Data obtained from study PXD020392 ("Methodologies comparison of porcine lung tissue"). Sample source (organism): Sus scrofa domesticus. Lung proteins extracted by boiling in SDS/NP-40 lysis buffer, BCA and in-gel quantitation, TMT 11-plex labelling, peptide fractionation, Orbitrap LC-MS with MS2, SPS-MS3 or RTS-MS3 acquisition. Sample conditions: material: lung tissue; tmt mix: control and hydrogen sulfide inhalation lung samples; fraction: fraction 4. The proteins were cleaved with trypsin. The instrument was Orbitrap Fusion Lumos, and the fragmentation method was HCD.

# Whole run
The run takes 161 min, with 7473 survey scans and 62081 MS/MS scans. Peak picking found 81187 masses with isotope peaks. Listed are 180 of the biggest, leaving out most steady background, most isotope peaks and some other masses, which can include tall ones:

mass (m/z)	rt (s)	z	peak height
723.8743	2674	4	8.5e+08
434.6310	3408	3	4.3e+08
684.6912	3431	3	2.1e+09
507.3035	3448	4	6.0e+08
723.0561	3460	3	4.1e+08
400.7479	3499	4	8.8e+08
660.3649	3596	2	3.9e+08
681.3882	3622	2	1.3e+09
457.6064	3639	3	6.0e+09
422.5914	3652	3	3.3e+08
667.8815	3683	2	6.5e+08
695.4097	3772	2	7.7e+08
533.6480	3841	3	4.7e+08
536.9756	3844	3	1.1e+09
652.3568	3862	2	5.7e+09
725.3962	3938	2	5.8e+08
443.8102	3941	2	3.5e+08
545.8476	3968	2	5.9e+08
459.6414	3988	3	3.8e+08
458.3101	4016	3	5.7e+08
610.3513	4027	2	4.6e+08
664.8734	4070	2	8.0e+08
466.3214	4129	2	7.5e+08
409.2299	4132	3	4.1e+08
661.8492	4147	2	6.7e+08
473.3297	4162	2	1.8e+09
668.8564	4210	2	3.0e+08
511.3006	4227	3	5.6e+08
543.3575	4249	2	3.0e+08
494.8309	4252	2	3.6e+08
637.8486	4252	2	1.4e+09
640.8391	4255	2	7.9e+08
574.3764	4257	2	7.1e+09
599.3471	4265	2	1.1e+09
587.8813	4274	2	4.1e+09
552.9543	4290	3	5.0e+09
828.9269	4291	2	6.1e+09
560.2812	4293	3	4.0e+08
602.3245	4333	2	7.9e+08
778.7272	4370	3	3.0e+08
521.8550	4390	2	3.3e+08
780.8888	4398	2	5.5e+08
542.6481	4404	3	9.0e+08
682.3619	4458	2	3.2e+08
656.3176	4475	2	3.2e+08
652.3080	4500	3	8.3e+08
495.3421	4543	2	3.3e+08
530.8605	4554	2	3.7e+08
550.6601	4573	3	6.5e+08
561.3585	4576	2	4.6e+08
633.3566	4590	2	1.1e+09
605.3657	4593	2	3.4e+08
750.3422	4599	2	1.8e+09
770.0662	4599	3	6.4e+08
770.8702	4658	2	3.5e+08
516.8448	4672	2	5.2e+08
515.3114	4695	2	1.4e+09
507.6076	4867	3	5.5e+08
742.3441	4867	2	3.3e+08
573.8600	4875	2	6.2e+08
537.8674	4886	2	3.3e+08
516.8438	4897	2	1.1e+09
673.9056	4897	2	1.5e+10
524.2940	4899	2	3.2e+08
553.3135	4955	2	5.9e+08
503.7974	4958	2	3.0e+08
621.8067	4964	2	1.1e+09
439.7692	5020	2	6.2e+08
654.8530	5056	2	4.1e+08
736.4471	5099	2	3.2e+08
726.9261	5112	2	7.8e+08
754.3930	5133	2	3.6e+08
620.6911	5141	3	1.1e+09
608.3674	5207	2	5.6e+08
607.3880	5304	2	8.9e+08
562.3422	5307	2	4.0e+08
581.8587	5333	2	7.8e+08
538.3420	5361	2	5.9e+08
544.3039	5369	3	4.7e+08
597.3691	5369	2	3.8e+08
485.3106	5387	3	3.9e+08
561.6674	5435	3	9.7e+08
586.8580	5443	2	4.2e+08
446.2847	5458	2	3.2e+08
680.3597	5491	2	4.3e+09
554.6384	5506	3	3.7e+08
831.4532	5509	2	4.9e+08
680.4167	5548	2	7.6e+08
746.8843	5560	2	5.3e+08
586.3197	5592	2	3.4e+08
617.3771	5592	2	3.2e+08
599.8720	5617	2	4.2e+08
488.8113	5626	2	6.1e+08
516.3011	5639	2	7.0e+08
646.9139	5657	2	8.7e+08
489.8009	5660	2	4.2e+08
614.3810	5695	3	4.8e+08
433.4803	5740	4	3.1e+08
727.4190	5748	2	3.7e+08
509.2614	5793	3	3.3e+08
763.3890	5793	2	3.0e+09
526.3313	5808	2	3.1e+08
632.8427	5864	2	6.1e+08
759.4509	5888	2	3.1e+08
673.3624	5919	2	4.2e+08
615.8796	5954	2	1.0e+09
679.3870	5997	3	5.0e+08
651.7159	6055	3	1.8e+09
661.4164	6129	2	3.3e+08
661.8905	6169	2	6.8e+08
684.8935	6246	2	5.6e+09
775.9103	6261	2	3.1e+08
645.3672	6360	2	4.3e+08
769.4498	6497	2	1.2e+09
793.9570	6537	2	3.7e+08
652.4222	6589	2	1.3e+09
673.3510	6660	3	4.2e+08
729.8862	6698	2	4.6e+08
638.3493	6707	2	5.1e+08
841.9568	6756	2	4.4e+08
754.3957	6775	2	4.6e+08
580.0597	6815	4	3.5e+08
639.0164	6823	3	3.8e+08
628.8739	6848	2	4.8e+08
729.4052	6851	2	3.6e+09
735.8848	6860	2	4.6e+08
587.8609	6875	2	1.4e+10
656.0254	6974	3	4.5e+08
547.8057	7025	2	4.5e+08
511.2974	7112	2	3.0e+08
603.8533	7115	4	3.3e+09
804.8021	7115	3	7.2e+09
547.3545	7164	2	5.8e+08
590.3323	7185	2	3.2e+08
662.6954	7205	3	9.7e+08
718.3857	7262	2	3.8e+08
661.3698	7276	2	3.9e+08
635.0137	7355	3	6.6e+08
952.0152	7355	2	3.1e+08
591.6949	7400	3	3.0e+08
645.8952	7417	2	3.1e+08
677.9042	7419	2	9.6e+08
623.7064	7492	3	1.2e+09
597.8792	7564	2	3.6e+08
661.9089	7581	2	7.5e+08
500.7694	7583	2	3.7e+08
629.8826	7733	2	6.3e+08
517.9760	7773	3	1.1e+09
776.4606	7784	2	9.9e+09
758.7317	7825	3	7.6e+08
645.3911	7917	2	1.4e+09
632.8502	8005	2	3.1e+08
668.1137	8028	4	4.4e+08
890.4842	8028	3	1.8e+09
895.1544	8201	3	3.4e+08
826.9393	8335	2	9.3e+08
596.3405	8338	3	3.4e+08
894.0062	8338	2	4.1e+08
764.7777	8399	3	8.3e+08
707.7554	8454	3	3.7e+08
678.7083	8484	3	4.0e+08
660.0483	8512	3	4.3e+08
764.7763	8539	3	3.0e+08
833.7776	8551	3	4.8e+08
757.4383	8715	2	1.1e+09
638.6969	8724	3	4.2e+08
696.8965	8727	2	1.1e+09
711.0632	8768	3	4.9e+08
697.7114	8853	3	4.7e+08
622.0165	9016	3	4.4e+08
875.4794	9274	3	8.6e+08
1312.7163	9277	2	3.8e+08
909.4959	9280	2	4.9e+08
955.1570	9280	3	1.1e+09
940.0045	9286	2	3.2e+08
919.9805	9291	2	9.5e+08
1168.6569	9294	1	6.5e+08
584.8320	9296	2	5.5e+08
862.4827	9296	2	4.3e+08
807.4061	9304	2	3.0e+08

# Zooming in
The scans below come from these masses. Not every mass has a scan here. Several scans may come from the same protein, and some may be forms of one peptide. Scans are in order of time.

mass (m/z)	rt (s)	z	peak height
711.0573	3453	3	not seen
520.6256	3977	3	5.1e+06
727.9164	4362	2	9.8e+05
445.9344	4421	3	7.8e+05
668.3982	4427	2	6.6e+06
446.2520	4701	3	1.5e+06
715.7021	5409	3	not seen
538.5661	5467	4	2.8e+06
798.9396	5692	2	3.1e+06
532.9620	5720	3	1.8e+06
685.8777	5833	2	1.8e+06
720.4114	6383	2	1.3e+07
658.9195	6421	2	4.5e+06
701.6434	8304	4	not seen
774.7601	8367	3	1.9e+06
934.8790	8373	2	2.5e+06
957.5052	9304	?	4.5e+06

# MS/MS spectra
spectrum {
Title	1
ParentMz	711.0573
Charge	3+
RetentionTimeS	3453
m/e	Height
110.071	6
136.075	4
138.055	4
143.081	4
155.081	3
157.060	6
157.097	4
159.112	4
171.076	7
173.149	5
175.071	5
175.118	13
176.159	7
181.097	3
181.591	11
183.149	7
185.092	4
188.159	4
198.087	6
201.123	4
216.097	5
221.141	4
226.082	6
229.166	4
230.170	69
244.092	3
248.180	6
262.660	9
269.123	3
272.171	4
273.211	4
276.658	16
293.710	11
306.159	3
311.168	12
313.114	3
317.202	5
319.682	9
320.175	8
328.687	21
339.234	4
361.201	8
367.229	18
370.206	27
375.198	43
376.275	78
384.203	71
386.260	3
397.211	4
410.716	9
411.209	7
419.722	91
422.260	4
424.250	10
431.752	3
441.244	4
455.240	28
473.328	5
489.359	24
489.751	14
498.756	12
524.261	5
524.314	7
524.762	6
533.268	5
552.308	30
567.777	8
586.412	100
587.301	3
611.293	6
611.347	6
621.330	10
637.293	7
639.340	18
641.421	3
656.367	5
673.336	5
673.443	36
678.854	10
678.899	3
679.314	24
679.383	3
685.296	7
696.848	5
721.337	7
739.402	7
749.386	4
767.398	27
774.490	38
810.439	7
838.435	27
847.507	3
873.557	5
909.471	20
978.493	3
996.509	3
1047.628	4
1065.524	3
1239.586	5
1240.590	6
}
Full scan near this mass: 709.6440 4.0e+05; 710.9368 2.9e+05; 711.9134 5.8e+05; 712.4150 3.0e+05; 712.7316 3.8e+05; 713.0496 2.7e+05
First choice: (+229.16)-HGQSQAASSSSVTSPIK(+229.16) picked at isotope +1, probability 0.99
Protein: Cyclin-T1 (CCNT2, A0A4X1SSQ0)
Explained peaks: 110.07 = imm H; 143.08 = internal AA; 157.06 = internal SS-H2O; 157.10 = internal SP-CO; 175.07 = internal SS; 185.09 = internal SP; 198.09 = internal QS-H2O; 201.12 = internal VT; 216.10 = internal QS; 230.17 = cleaved tag; 276.66 = b3++; 293.71 = y3++; 311.17 = b4-H2O++; 320.18 = b4++; 339.23 = a1; 367.23 = b1; 375.20 = b5-H2O++; 376.28 = y1; 384.20 = b5++; 410.72 = b6-H2O++; 411.21 = b6-NH3++; 419.72 = b6++; 424.25 = b2; 455.24 = b7++; 489.36 = y2; 489.75 = b8-H2O++; 498.76 = b8++; 524.31 = y8++; 533.27 = b9-H2O++; 552.31 = b3; 586.41 = y3; 611.35 = y10++; 621.33 = b4-H2O; 639.34 = b4; 673.44 = y4; 739.40 = a5; 749.39 = b5-H2O; 767.40 = b5; 774.49 = y5; 810.44 = a6; 838.44 = b6; 873.56 = y6; 909.47 = b7; 978.49 = b8-H2O; 996.51 = b8; 1047.63 = y8; 1065.52 = b9-H2O; 1239.59 = b11-H2O; 1240.59 = b11-H2O isotope

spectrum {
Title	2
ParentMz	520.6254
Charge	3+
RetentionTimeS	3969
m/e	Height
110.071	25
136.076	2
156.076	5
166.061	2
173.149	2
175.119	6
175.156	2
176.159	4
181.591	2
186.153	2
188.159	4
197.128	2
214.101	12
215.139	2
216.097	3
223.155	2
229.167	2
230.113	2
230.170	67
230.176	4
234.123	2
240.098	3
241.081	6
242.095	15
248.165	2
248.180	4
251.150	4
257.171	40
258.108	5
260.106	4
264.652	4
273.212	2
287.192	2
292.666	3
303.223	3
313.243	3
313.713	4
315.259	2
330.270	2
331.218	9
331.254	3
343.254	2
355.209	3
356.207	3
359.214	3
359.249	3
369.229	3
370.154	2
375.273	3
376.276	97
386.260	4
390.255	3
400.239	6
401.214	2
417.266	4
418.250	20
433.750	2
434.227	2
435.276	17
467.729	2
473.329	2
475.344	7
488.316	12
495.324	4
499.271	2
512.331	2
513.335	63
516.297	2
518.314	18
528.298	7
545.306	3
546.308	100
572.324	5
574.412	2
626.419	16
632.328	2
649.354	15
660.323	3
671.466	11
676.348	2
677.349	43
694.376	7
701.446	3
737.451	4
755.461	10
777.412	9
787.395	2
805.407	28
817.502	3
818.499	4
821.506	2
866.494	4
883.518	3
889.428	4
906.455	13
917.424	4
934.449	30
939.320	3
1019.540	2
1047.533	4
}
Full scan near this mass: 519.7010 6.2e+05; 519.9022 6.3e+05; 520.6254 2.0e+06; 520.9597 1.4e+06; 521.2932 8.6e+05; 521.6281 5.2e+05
First choice: (+229.16)-TSQMQELHK(+229.16), probability 0.99
Protein: Pre-mRNA splicing tri-snRNP complex factor PRPF4 (A0A8D1BHN8)
Explained peaks: 110.07 = imm H; 216.10 = internal SQ; 223.16 = internal LH-CO; 230.11 = internal QE-CO; 230.17 = cleaved tag; 240.10 = internal QE-H2O; 251.15 = internal LH; 257.17 = y2++; 258.11 = internal QE; 260.11 = internal QM; 303.22 = a1; 313.71 = y3++; 331.22 = b1; 359.25 = y1-NH3; 369.23 = y4-H2O++; 376.28 = y1; 390.26 = a2; 400.24 = b2-H2O; 418.25 = b2; 433.75 = y5-NH3++; 495.32 = y2-H2O; 499.27 = y6-NH3++; 513.34 = y2; 518.31 = a3; 528.30 = b3-H2O; 546.31 = b3; 626.42 = y3; 649.35 = a4; 660.32 = b4-NH3; 677.35 = b4; 737.45 = y4-H2O; 755.46 = y4; 777.41 = a5; 787.40 = b5-H2O; 805.41 = b5; 866.49 = y5-NH3; 883.52 = y5; 906.46 = a6; 917.42 = b6-NH3; 934.45 = b6; 1019.54 = a7; 1047.53 = b7

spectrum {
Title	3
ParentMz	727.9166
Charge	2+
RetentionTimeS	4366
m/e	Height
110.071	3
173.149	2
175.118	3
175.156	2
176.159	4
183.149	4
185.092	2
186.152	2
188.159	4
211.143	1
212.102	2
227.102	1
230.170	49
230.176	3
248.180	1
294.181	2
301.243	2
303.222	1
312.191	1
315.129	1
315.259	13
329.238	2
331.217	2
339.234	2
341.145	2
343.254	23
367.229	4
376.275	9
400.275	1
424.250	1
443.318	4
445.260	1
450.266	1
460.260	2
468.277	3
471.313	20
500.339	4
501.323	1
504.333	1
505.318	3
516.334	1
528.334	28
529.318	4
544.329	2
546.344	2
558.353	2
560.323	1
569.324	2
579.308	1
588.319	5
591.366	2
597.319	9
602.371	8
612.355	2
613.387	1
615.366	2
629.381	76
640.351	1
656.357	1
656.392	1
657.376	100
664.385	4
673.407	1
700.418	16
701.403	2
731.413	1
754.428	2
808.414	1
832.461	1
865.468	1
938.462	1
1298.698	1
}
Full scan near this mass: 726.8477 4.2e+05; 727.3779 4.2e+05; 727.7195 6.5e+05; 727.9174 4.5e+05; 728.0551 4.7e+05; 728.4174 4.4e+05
First choice: (+229.16)-TEQIYSQK(+229.16), probability 0.90
Protein: Cyclin-T1 (CCNT2, A0A4X1SSQ0)
Explained peaks: 230.17 = cleaved tag; 303.22 = a1; 331.22 = b1; 376.28 = y1; 460.26 = b2; 504.33 = y2; 560.32 = a3; 588.32 = b3; 591.37 = y3; 673.41 = a4; 701.40 = b4; 754.43 = y4
Looks chimeric with: (+229.16)-HTEPNETTPLTEPEK(+229.16)/3 at m/z 727.72, with 468.28 = b2; 505.32 = y2; 597.32 = b3; 602.37 = y3; 731.41 = y4; 808.41 = b5; 832.46 = y5

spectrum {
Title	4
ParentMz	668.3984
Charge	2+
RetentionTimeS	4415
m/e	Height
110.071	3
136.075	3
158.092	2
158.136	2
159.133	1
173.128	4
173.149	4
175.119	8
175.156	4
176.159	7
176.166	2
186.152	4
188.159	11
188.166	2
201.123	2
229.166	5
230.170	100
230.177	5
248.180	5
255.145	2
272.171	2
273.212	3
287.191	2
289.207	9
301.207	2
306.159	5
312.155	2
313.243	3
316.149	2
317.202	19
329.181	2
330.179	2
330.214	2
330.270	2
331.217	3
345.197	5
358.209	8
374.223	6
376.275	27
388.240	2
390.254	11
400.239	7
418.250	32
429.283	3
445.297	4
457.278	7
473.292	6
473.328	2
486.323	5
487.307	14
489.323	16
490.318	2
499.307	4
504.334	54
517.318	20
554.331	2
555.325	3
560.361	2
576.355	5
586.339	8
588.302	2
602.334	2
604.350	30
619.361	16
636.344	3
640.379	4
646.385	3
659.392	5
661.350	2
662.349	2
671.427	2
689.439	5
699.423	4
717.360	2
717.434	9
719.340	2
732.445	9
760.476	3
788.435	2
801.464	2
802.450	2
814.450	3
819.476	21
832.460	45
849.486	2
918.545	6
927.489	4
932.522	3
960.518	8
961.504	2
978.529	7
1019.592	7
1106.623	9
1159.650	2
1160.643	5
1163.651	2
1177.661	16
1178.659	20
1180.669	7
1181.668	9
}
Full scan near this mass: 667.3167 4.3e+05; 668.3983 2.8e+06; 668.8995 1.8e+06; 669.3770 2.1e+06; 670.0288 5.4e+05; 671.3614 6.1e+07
First choice: (+229.16)-STVSLDQK(+229.16), probability 0.99
Protein: Pre-mRNA splicing tri-snRNP complex factor PRPF4 (A0A8D1BHN8)
Explained peaks: 173.13 = internal TV-CO; 201.12 = internal TV; 230.17 = cleaved tag; 289.21 = a1; 316.15 = internal SLD; 317.20 = b1; 358.21 = y4-NH3++; 376.28 = y1; 390.25 = a2; 400.24 = b2-H2O; 418.25 = b2; 486.32 = y2-H2O; 487.31 = y2-NH3; 489.32 = a3; 499.31 = b3-H2O; 504.33 = y2; 517.32 = b3; 576.36 = a4; 586.34 = b4-H2O; 602.33 = y3-NH3; 604.35 = b4; 619.36 = y3; 659.39 = precursor-H2O++; 689.44 = a5; 699.42 = b5-H2O; 717.43 = b5; 732.45 = y4; 801.46 = y5-H2O; 802.45 = y5-NH3; 814.45 = b6-H2O; 819.48 = y5; 832.46 = b6; 918.55 = y6; 932.52 = a7; 960.52 = b7; 1019.59 = y7

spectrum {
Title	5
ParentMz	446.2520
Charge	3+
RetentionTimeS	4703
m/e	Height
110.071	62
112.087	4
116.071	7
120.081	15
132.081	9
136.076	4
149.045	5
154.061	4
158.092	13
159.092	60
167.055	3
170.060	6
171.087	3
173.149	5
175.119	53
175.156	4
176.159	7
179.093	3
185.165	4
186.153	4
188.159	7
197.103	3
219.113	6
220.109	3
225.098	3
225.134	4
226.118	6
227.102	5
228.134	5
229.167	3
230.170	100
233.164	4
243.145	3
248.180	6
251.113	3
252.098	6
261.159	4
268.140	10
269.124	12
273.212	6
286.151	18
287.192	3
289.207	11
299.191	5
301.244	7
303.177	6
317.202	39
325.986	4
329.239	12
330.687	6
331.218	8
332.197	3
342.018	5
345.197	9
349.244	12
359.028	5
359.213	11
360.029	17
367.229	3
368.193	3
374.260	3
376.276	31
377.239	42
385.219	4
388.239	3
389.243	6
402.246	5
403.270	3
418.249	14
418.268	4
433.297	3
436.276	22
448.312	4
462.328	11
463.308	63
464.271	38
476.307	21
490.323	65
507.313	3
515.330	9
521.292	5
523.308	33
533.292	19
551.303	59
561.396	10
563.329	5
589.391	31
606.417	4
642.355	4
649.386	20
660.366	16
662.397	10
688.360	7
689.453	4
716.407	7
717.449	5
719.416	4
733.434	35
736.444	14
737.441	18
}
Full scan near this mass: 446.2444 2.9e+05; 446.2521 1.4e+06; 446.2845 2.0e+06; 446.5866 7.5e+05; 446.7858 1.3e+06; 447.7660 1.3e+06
First choice: (+229.16)-SFSHWSK(+229.16), probability 0.80 or something else, probability 0.20
Protein: Zinc finger protein 787 (ZNF787, A0A4X1T5F2), if the peptide is right
Explained peaks: 110.07 = imm H; 120.08 = imm F; 159.09 = imm W; 230.17 = cleaved tag; 289.21 = a1; 317.20 = b1; 376.28 = y1; 436.28 = a2; 463.31 = y2; 464.27 = b2; 523.31 = a3; 533.29 = b3-H2O; 551.30 = b3; 649.39 = y3; 660.37 = a4; 688.36 = b4

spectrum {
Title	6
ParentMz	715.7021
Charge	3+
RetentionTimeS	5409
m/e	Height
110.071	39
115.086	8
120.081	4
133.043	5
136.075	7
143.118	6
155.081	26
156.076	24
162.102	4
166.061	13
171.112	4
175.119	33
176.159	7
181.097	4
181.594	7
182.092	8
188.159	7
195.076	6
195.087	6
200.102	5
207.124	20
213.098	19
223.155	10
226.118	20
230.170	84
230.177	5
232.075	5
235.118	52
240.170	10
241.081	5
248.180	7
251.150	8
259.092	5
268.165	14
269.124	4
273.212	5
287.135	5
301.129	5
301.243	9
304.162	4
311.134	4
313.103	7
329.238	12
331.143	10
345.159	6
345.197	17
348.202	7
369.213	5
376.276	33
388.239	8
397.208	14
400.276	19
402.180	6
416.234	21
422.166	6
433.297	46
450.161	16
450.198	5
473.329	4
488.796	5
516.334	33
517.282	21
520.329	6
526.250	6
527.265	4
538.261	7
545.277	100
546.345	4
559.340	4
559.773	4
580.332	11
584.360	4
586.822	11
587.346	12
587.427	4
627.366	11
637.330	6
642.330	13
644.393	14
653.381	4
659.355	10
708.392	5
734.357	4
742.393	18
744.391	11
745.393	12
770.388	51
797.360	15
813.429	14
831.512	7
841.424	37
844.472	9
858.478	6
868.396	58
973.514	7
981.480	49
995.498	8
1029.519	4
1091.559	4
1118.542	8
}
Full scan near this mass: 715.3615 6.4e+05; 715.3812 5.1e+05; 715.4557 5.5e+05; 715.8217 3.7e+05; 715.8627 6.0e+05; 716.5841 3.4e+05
First choice: (+229.16)-DAEPQAPGIEEAQM(+15.99)GK(+229.16), probability 0.99
Protein: DNA-directed RNA polymerase subunit (POLR1A, A0A8D1IL37)
Explained peaks: 226.12 = internal APG; 230.17 = cleaved tag; 268.17 = internal PGI; 345.20 = b1; 376.28 = y1; 388.24 = a2; 397.21 = internal PGIE; 416.23 = b2; 433.30 = y2; 516.33 = y3-CH4SO; 517.28 = a3; 526.25 = internal PGIEE; 527.27 = b3-H2O; 545.28 = b3; 580.33 = y3; 642.33 = b4; 644.39 = y4-CH4SO; 708.39 = y4; 742.39 = a5; 770.39 = b5; 813.43 = a6; 841.42 = b6; 844.47 = y6-CH4SO; 973.51 = y7-CH4SO; 995.50 = b8; 1091.56 = b9-NH3

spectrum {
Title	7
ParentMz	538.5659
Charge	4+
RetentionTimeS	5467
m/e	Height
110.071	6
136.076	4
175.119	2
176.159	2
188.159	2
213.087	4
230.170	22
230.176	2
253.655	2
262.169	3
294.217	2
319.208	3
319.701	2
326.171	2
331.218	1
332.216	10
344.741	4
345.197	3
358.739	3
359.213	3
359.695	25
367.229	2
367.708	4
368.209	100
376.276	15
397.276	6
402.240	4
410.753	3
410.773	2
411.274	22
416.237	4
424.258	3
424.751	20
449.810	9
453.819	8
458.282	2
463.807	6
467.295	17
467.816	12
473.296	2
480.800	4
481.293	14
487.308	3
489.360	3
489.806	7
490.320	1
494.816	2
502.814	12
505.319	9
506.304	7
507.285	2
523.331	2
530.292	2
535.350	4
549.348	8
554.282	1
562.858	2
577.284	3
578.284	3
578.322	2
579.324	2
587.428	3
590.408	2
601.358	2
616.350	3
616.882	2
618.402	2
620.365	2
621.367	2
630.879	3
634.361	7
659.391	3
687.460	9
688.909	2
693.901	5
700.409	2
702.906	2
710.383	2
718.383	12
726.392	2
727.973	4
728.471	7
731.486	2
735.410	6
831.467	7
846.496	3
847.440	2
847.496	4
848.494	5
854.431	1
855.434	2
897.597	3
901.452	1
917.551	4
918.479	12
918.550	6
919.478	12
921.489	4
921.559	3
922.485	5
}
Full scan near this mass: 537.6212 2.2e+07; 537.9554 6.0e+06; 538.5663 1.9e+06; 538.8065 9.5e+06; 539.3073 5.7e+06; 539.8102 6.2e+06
First choice: (+229.16)-K(+229.16)PHIYYGSLEEK(+229.16), probability 0.99
Protein: Pre-mRNA splicing tri-snRNP complex factor PRPF4 (A0A8D1BHN8)
Explained peaks: 110.07 = imm H; 136.08 = imm Y; 230.17 = cleaved tag; 294.22 = b1++; 376.28 = y1; 411.27 = b3++; 467.82 = b4++; 487.31 = y2-H2O; 505.32 = y2; 549.35 = b5++; 587.43 = b1; 616.35 = y3-H2O; 630.88 = b6++; 634.36 = y3; 659.39 = b7++; 693.90 = b8-H2O++; 702.91 = b8++

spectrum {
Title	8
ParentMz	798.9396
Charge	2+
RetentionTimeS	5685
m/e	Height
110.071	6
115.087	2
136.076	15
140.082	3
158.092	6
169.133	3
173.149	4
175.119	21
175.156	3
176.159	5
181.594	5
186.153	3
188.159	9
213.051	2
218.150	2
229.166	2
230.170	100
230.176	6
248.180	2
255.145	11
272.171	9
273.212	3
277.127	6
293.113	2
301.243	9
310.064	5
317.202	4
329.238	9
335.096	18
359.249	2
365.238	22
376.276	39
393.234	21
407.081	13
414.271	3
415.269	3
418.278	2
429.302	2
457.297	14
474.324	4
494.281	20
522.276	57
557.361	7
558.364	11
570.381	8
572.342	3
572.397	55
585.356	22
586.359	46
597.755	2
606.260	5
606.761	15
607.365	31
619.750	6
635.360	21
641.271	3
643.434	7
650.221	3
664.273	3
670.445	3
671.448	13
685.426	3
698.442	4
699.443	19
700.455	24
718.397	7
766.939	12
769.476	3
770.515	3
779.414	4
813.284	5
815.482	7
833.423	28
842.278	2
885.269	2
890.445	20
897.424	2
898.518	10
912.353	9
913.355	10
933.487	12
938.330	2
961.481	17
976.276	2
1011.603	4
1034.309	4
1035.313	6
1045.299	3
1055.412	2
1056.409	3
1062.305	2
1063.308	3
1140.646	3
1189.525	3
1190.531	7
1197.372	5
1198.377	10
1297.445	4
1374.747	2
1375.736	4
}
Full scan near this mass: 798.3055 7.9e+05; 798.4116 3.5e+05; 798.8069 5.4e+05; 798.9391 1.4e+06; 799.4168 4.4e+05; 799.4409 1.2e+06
First choice: (+229.16)-YEIM(+15.99)DGAPVK(+229.16), probability 0.99
Protein: VPS26, retromer complex component A (VPS26A, A0A5G2R334)
Explained peaks: 136.08 = imm Y; 230.17 = cleaved tag; 359.25 = y1-NH3; 365.24 = a1; 376.28 = y1; 393.23 = b1; 494.28 = a2; 522.28 = b2; 572.40 = y3; 607.37 = a3; 635.36 = b3; 643.43 = y4; 700.46 = y5; 718.40 = b4-CH4SO; 766.94 = precursor-CH4SO++; 815.48 = y6; 833.42 = b5-CH4SO; 890.45 = b6-CH4SO; 897.42 = b5; 898.52 = y7-CH4SO; 961.48 = b7-CH4SO; 1011.60 = y8-CH4SO; 1140.65 = y9-CH4SO

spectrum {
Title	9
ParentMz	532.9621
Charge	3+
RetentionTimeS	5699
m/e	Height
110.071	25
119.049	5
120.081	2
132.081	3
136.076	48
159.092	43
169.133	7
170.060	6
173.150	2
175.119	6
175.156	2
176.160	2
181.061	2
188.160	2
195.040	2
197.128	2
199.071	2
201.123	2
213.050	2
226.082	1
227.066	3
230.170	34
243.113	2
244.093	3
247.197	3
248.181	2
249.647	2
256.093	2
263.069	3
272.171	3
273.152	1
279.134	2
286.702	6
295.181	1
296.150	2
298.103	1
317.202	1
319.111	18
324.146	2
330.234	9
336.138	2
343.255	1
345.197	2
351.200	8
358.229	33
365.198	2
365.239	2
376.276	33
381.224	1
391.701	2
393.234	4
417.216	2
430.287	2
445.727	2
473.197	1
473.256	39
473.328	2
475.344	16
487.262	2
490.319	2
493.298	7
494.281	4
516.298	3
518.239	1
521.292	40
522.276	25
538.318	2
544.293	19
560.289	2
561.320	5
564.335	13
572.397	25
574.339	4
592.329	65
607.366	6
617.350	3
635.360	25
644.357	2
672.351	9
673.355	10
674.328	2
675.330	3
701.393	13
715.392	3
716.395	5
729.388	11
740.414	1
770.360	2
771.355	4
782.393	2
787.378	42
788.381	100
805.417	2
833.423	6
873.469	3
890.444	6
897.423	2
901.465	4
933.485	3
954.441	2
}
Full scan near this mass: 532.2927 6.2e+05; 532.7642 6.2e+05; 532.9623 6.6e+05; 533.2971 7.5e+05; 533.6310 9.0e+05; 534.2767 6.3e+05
Same neutral mass as scan 8, in a different charge state and at about the same time. Shared peaks include that scan's b1, b2, b3, b5, y1 and y3.
First choice: (+229.16)-YEIM(+15.99)DGAPVK(+229.16), probability 0.99
Protein: VPS26, retromer complex component A (VPS26A, A0A5G2R334)
Explained peaks: 136.08 = imm Y; 230.17 = cleaved tag; 244.09 = internal DGA; 286.70 = y3++; 365.24 = a1; 376.28 = y1; 393.23 = b1; 475.34 = y2; 494.28 = a2; 522.28 = b2; 572.40 = y3; 607.37 = a3; 617.35 = b3-H2O; 635.36 = b3; 782.39 = b4; 833.42 = b5-CH4SO; 890.44 = b6-CH4SO; 897.42 = b5; 954.44 = b6

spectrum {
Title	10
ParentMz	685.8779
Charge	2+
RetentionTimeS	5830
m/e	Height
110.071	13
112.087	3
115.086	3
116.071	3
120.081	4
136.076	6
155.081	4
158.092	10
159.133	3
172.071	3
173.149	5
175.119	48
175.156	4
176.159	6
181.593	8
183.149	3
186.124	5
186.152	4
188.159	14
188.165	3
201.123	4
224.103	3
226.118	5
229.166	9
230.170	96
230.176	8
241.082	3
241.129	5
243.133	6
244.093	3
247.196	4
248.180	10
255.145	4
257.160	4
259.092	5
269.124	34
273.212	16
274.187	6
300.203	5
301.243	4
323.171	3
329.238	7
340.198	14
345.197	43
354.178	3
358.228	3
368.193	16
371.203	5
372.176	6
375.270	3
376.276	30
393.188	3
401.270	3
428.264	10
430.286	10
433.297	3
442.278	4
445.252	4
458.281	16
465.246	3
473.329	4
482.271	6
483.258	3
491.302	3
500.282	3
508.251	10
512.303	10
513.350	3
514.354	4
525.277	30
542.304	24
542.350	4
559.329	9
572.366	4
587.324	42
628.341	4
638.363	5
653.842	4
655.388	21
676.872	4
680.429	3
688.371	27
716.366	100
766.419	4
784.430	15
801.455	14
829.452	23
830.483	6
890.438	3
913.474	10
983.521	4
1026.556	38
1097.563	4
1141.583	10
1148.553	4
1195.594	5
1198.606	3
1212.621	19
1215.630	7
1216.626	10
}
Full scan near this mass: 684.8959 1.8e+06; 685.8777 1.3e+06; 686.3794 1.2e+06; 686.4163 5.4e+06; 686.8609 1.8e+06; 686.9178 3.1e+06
First choice: (+229.16)-DLEEIPGNVR, probability 0.99
Protein: Lon protease homolog 2, peroxisomal (LONP2, A0A4X1TZP8)
Explained peaks: 112.09 = imm R-NH3; 155.08 = internal PG; 158.09 = y1-NH3; 172.07 = internal GN; 175.12 = y1; 230.17 = cleaved tag; 241.08 = internal EE-H2O; 243.13 = internal LE; 257.16 = y2-NH3; 259.09 = internal EE; 269.12 = internal PGN; 274.19 = y2; 345.20 = b1; 368.19 = internal PGNV; 371.20 = y3-NH3; 372.18 = internal LEE; 430.29 = a2; 445.25 = y4; 458.28 = b2; 525.28 = y5-NH3; 542.30 = y5; 559.33 = a3; 587.32 = b3; 638.36 = y6-NH3; 655.39 = y6; 676.87 = precursor-H2O++; 688.37 = a4; 716.37 = b4; 766.42 = y7-H2O; 784.43 = y7; 801.46 = a5; 829.45 = b5; 913.47 = y8; 983.52 = b7; 1026.56 = y9; 1097.56 = b8

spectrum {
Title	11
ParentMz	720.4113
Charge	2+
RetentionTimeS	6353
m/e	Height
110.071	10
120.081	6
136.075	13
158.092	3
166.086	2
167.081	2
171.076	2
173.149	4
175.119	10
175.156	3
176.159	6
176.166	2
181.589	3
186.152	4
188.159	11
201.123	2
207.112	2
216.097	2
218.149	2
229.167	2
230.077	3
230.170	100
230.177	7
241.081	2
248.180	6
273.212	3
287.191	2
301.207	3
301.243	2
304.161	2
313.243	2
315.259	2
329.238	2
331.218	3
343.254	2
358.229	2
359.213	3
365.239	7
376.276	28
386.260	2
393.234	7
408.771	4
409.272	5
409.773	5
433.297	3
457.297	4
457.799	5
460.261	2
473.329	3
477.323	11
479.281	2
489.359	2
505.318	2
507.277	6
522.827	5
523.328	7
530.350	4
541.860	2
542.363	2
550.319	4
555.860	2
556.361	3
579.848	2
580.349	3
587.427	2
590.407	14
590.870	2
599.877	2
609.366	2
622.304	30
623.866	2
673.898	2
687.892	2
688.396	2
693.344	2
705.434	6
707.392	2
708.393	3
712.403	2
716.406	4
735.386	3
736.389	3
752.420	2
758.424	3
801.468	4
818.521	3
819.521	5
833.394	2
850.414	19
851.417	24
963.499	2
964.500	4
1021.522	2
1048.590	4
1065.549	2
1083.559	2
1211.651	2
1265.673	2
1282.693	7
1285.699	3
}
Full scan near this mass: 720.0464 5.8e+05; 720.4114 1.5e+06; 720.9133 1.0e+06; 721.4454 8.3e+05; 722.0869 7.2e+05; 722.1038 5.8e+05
First choice: (+229.16)-YNDIDLTK(+229.16), probability 0.99
Protein: Glutamate--cysteine ligase (A0A480K1F4)
Explained peaks: 136.08 = imm Y; 230.17 = cleaved tag; 365.24 = a1; 376.28 = y1; 393.23 = b1; 477.32 = y2; 479.28 = a2; 507.28 = b2; 590.41 = y3; 622.30 = b3; 705.43 = y4; 707.39 = a4; 735.39 = b4; 818.52 = y5; 833.39 = b5-NH3; 850.41 = b5; 963.50 = b6

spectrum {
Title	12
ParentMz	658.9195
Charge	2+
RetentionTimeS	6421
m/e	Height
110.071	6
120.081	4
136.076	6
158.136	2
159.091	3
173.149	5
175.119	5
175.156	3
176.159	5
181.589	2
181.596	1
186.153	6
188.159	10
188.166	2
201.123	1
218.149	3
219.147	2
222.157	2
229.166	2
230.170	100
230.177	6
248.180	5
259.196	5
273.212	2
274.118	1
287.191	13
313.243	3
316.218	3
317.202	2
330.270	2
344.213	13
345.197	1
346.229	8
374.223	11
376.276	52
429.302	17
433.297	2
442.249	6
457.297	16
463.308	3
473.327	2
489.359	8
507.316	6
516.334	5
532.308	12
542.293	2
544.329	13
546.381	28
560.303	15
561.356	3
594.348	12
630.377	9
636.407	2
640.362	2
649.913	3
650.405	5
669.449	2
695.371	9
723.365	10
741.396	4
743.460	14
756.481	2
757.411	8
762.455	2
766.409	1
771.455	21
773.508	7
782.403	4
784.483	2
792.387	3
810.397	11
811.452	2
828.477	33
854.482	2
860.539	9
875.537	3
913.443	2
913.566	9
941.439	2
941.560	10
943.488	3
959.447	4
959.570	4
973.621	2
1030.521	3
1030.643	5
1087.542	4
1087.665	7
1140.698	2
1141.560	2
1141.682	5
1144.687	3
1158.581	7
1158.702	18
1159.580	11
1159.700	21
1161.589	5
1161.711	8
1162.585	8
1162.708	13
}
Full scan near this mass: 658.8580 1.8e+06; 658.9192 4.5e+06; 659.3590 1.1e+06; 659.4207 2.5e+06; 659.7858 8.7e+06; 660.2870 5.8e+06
First choice: (+229.16)-GGLSNLGIK(+229.16), probability 0.99
Protein: Trafficking protein particle complex subunit 6B (TRAPPC6B, A0A8D2BYN9)
Explained peaks: 230.17 = cleaved tag; 259.20 = a1; 287.19 = b1; 316.22 = a2; 344.21 = b2; 376.28 = y1; 429.30 = a3; 457.30 = b3; 489.36 = y2; 507.32 = y8-NH3++; 516.33 = a4; 544.33 = b4; 546.38 = y3; 640.36 = b5-H2O; 649.91 = precursor-H2O++; 650.41 = precursor-NH3++; 743.46 = a6; 756.48 = y5-NH3; 771.46 = b6; 773.51 = y5; 811.45 = b7-NH3; 828.48 = b7; 860.54 = y6; 913.57 = a8; 941.56 = b8; 973.62 = y7; 1030.64 = y8
Looks chimeric with: (+229.16)-GSWYSMK(+229.16)/2 at m/z 658.86, with 374.22 = b2; 560.30 = b3; 594.35 = y3; 723.37 = b4; 757.41 = y4; 810.40 = b5; 941.44 = b6; 943.49 = y5; 1030.52 = y6

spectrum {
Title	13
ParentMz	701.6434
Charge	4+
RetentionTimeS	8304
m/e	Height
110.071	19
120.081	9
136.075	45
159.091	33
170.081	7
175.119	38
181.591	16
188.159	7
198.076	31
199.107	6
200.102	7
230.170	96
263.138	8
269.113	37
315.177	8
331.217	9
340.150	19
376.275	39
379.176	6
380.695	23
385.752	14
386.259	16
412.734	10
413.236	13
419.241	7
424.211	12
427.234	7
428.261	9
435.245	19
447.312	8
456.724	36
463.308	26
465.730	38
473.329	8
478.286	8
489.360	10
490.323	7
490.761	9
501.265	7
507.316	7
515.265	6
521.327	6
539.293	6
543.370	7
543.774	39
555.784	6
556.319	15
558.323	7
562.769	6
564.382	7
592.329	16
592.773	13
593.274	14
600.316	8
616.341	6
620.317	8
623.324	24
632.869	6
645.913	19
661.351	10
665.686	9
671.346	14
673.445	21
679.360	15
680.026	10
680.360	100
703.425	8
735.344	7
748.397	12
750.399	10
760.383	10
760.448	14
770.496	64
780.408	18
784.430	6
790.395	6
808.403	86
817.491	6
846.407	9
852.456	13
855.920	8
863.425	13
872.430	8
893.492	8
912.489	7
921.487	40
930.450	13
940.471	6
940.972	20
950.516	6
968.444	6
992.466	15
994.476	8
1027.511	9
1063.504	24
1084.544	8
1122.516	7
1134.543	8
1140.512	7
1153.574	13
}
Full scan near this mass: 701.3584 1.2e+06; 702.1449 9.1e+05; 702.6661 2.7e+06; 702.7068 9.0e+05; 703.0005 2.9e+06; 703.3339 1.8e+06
First choice: (+229.16)-TFNSELYSLNDYK(+229.16)PPISK(+229.16), probability 0.99
Protein: Protein SCAF8 isoform d (A0A480JJN6)
Explained peaks: 120.08 = imm F; 136.08 = imm Y; 230.17 = cleaved tag; 331.22 = b1; 376.28 = y1; 385.75 = y5++; 463.31 = y2; 478.29 = b2; 564.38 = y6++; 592.33 = b3; 645.91 = y7++; 661.35 = b4-H2O; 673.45 = y4; 679.36 = b4; 703.43 = y8++; 750.40 = internal NDYK(+229.16); 760.45 = y9++; 770.50 = y5; 780.41 = a5; 790.40 = b5-H2O; 808.40 = b5; 893.49 = a6; 921.49 = b6; 1084.54 = b7; 1153.57 = b8-H2O

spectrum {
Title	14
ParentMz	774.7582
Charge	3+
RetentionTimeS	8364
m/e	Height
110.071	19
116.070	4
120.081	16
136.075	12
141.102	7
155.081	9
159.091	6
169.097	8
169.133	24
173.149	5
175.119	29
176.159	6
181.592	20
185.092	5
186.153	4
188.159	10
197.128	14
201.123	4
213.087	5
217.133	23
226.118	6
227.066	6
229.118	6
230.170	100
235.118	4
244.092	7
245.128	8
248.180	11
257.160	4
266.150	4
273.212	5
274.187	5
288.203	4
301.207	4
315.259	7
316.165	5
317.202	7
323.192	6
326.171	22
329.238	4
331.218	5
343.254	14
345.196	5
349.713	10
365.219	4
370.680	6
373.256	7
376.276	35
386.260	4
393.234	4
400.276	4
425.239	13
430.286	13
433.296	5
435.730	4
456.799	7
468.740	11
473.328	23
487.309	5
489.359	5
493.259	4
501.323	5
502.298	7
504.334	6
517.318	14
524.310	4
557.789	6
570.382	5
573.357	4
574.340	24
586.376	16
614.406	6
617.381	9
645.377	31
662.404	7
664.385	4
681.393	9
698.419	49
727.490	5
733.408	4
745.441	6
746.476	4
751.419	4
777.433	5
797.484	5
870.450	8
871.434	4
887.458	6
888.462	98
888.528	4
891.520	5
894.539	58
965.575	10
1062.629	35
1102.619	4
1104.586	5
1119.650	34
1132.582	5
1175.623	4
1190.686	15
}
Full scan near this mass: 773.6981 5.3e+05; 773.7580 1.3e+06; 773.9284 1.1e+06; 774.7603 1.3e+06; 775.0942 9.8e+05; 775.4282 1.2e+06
First choice: (+229.16)-SLSGAQDPFAGPAPVPVEVVR, probability 0.99
Protein: WD repeat-containing protein 46 (A0A8D1YY72)
Explained peaks: 120.08 = imm F; 141.10 = internal PA-CO; 155.08 = internal GP; 169.10 = internal PA; 169.13 = internal PV-CO; 175.12 = y1; 185.09 = internal DP-CO; 197.13 = internal PV; 201.12 = internal LS; 213.09 = internal DP; 217.13 = internal PF-CO; 226.12 = internal AGP; 229.12 = internal VE; 230.17 = cleaved tag; 244.09 = internal QD; 245.13 = internal PF; 257.16 = y2-NH3; 266.15 = internal PAP; 274.19 = y2; 316.17 = internal PFA; 317.20 = b1; 326.17 = internal PVE; 349.71 = y6++; 365.22 = internal PAPV; 373.26 = y3; 425.24 = internal VPVE; 430.29 = b2; 502.30 = y4; 517.32 = b3; 524.31 = internal PVEVV; 574.34 = b4; 617.38 = a5; 645.38 = b5; 681.39 = y6-NH3; 698.42 = y6; 797.48 = y7; 870.45 = b7-H2O; 871.43 = b7-NH3; 888.46 = b7; 894.54 = y8; 965.58 = y9; 1062.63 = y10; 1102.62 = y11-NH3; 1104.59 = a9; 1119.65 = y11; 1132.58 = b9; 1190.69 = y12

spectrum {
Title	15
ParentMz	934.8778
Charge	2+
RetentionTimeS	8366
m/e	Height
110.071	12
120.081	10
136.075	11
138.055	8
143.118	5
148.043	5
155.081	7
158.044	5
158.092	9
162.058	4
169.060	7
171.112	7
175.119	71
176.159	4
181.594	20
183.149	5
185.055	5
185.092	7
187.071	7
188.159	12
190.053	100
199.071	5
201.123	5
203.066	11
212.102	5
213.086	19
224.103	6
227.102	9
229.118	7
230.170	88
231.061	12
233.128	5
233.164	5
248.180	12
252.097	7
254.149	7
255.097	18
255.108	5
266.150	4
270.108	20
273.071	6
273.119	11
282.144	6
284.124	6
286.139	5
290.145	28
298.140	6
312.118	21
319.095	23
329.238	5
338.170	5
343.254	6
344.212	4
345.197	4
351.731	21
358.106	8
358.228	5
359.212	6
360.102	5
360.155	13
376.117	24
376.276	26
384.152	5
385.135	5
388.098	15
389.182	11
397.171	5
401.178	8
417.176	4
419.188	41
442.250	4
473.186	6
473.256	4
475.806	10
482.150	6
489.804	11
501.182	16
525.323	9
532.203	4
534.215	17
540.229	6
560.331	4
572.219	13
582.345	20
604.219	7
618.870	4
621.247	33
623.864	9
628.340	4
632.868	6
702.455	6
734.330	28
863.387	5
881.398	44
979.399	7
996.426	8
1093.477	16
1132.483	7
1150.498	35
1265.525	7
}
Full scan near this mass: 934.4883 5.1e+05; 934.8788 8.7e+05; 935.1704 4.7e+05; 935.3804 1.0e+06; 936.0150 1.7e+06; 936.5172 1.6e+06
First choice: (+42.01)-M(+15.99)EGLDDGPDFLSDEDR, probability 0.99
Protein: Sorting nexin (SNX6, A0A5G2QPB2)
Explained peaks: 120.08 = imm F; 143.12 = internal GL-CO; 155.08 = internal GP; 158.09 = y1-NH3; 162.06 = a1; 169.06 = internal EG-H2O; 171.11 = internal GL; 175.12 = y1; 185.06 = internal SD-H2O; 185.09 = internal PD-CO; 187.07 = internal EG; 190.05 = b1; 201.12 = internal LS; 203.07 = internal SD; 213.09 = internal PD; 229.12 = internal LD; 231.06 = internal DD; 255.10 = b2-CH4SO; 270.11 = internal DGP; 273.12 = y2-NH3; 286.14 = internal GLD; 290.15 = y2; 312.12 = b3-CH4SO; 319.10 = b2; 358.11 = b3-H2O; 360.10 = internal DED; 360.16 = internal PDF; 376.12 = b3; 385.14 = internal DDGP; 401.18 = y3-H2O; 417.18 = internal GPDF; 419.19 = y3; 534.22 = y4; 540.23 = b5-CH4SO; 621.25 = y5; 734.33 = y6; 863.39 = y7-H2O; 881.40 = y7; 979.40 = y8-NH3; 996.43 = y8; 1093.48 = y9; 1132.48 = y10-H2O; 1150.50 = y10; 1265.53 = y11

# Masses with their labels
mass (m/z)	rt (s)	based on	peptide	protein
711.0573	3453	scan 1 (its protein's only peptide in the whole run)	(+229.16)-HGQSQAASSSSVTSPIK(+229.16) picked at isotope +1	CCNT2 (rests on one peptide)
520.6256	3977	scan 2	(+229.16)-TSQMQELHK(+229.16)	Pre-mRNA splicing tri-snRNP complex factor PRPF4 (A0A8D1BHN8)
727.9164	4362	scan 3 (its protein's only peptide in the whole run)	(+229.16)-TEQIYSQK(+229.16)	CCNT2 (rests on one peptide)
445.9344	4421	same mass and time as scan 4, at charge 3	(+229.16)-STVSLDQK(+229.16)	Pre-mRNA splicing tri-snRNP complex factor PRPF4 (A0A8D1BHN8)
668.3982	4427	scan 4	(+229.16)-STVSLDQK(+229.16)	Pre-mRNA splicing tri-snRNP complex factor PRPF4 (A0A8D1BHN8)
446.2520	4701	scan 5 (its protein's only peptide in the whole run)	(+229.16)-SFSHWSK(+229.16) (uncertain)	ZNF787, if the peptide is right (rests on one peptide)
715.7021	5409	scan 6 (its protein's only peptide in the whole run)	(+229.16)-DAEPQAPGIEEAQM(+15.99)GK(+229.16)	POLR1A (rests on one peptide)
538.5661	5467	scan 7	(+229.16)-K(+229.16)PHIYYGSLEEK(+229.16)	Pre-mRNA splicing tri-snRNP complex factor PRPF4 (A0A8D1BHN8)
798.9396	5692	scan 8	(+229.16)-YEIM(+15.99)DGAPVK(+229.16)	VPS26A
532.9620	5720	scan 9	(+229.16)-YEIM(+15.99)DGAPVK(+229.16)	VPS26A
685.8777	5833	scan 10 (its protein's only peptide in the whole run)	(+229.16)-DLEEIPGNVR	LONP2 (rests on one peptide)
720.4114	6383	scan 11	(+229.16)-YNDIDLTK(+229.16)	Glutamate--cysteine ligase (A0A480K1F4)
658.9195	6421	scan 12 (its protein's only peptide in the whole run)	(+229.16)-GGLSNLGIK(+229.16)	TRAPPC6B (rests on one peptide)
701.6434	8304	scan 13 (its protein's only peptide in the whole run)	(+229.16)-TFNSELYSLNDYK(+229.16)PPISK(+229.16)	Protein SCAF8 isoform d (A0A480JJN6) (rests on one peptide)
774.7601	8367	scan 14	(+229.16)-SLSGAQDPFAGPAPVPVEVVR	WD repeat-containing protein 46 (A0A8D1YY72)
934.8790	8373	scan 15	(+42.01)-M(+15.99)EGLDDGPDFLSDEDR	SNX6
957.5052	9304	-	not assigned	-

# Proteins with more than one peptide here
- Scans 1 and 3: 2 peptides of Cyclin-T1 (CCNT2, A0A4X1SSQ0). These scans cover residues 360-367 and 467-483 of its 733 residues.
- Scans 2, 4 and 7: 3 peptides of Pre-mRNA splicing tri-snRNP complex factor PRPF4 (A0A8D1BHN8). These scans cover residues 26-37, 207-215 and 284-291 of its 522 residues.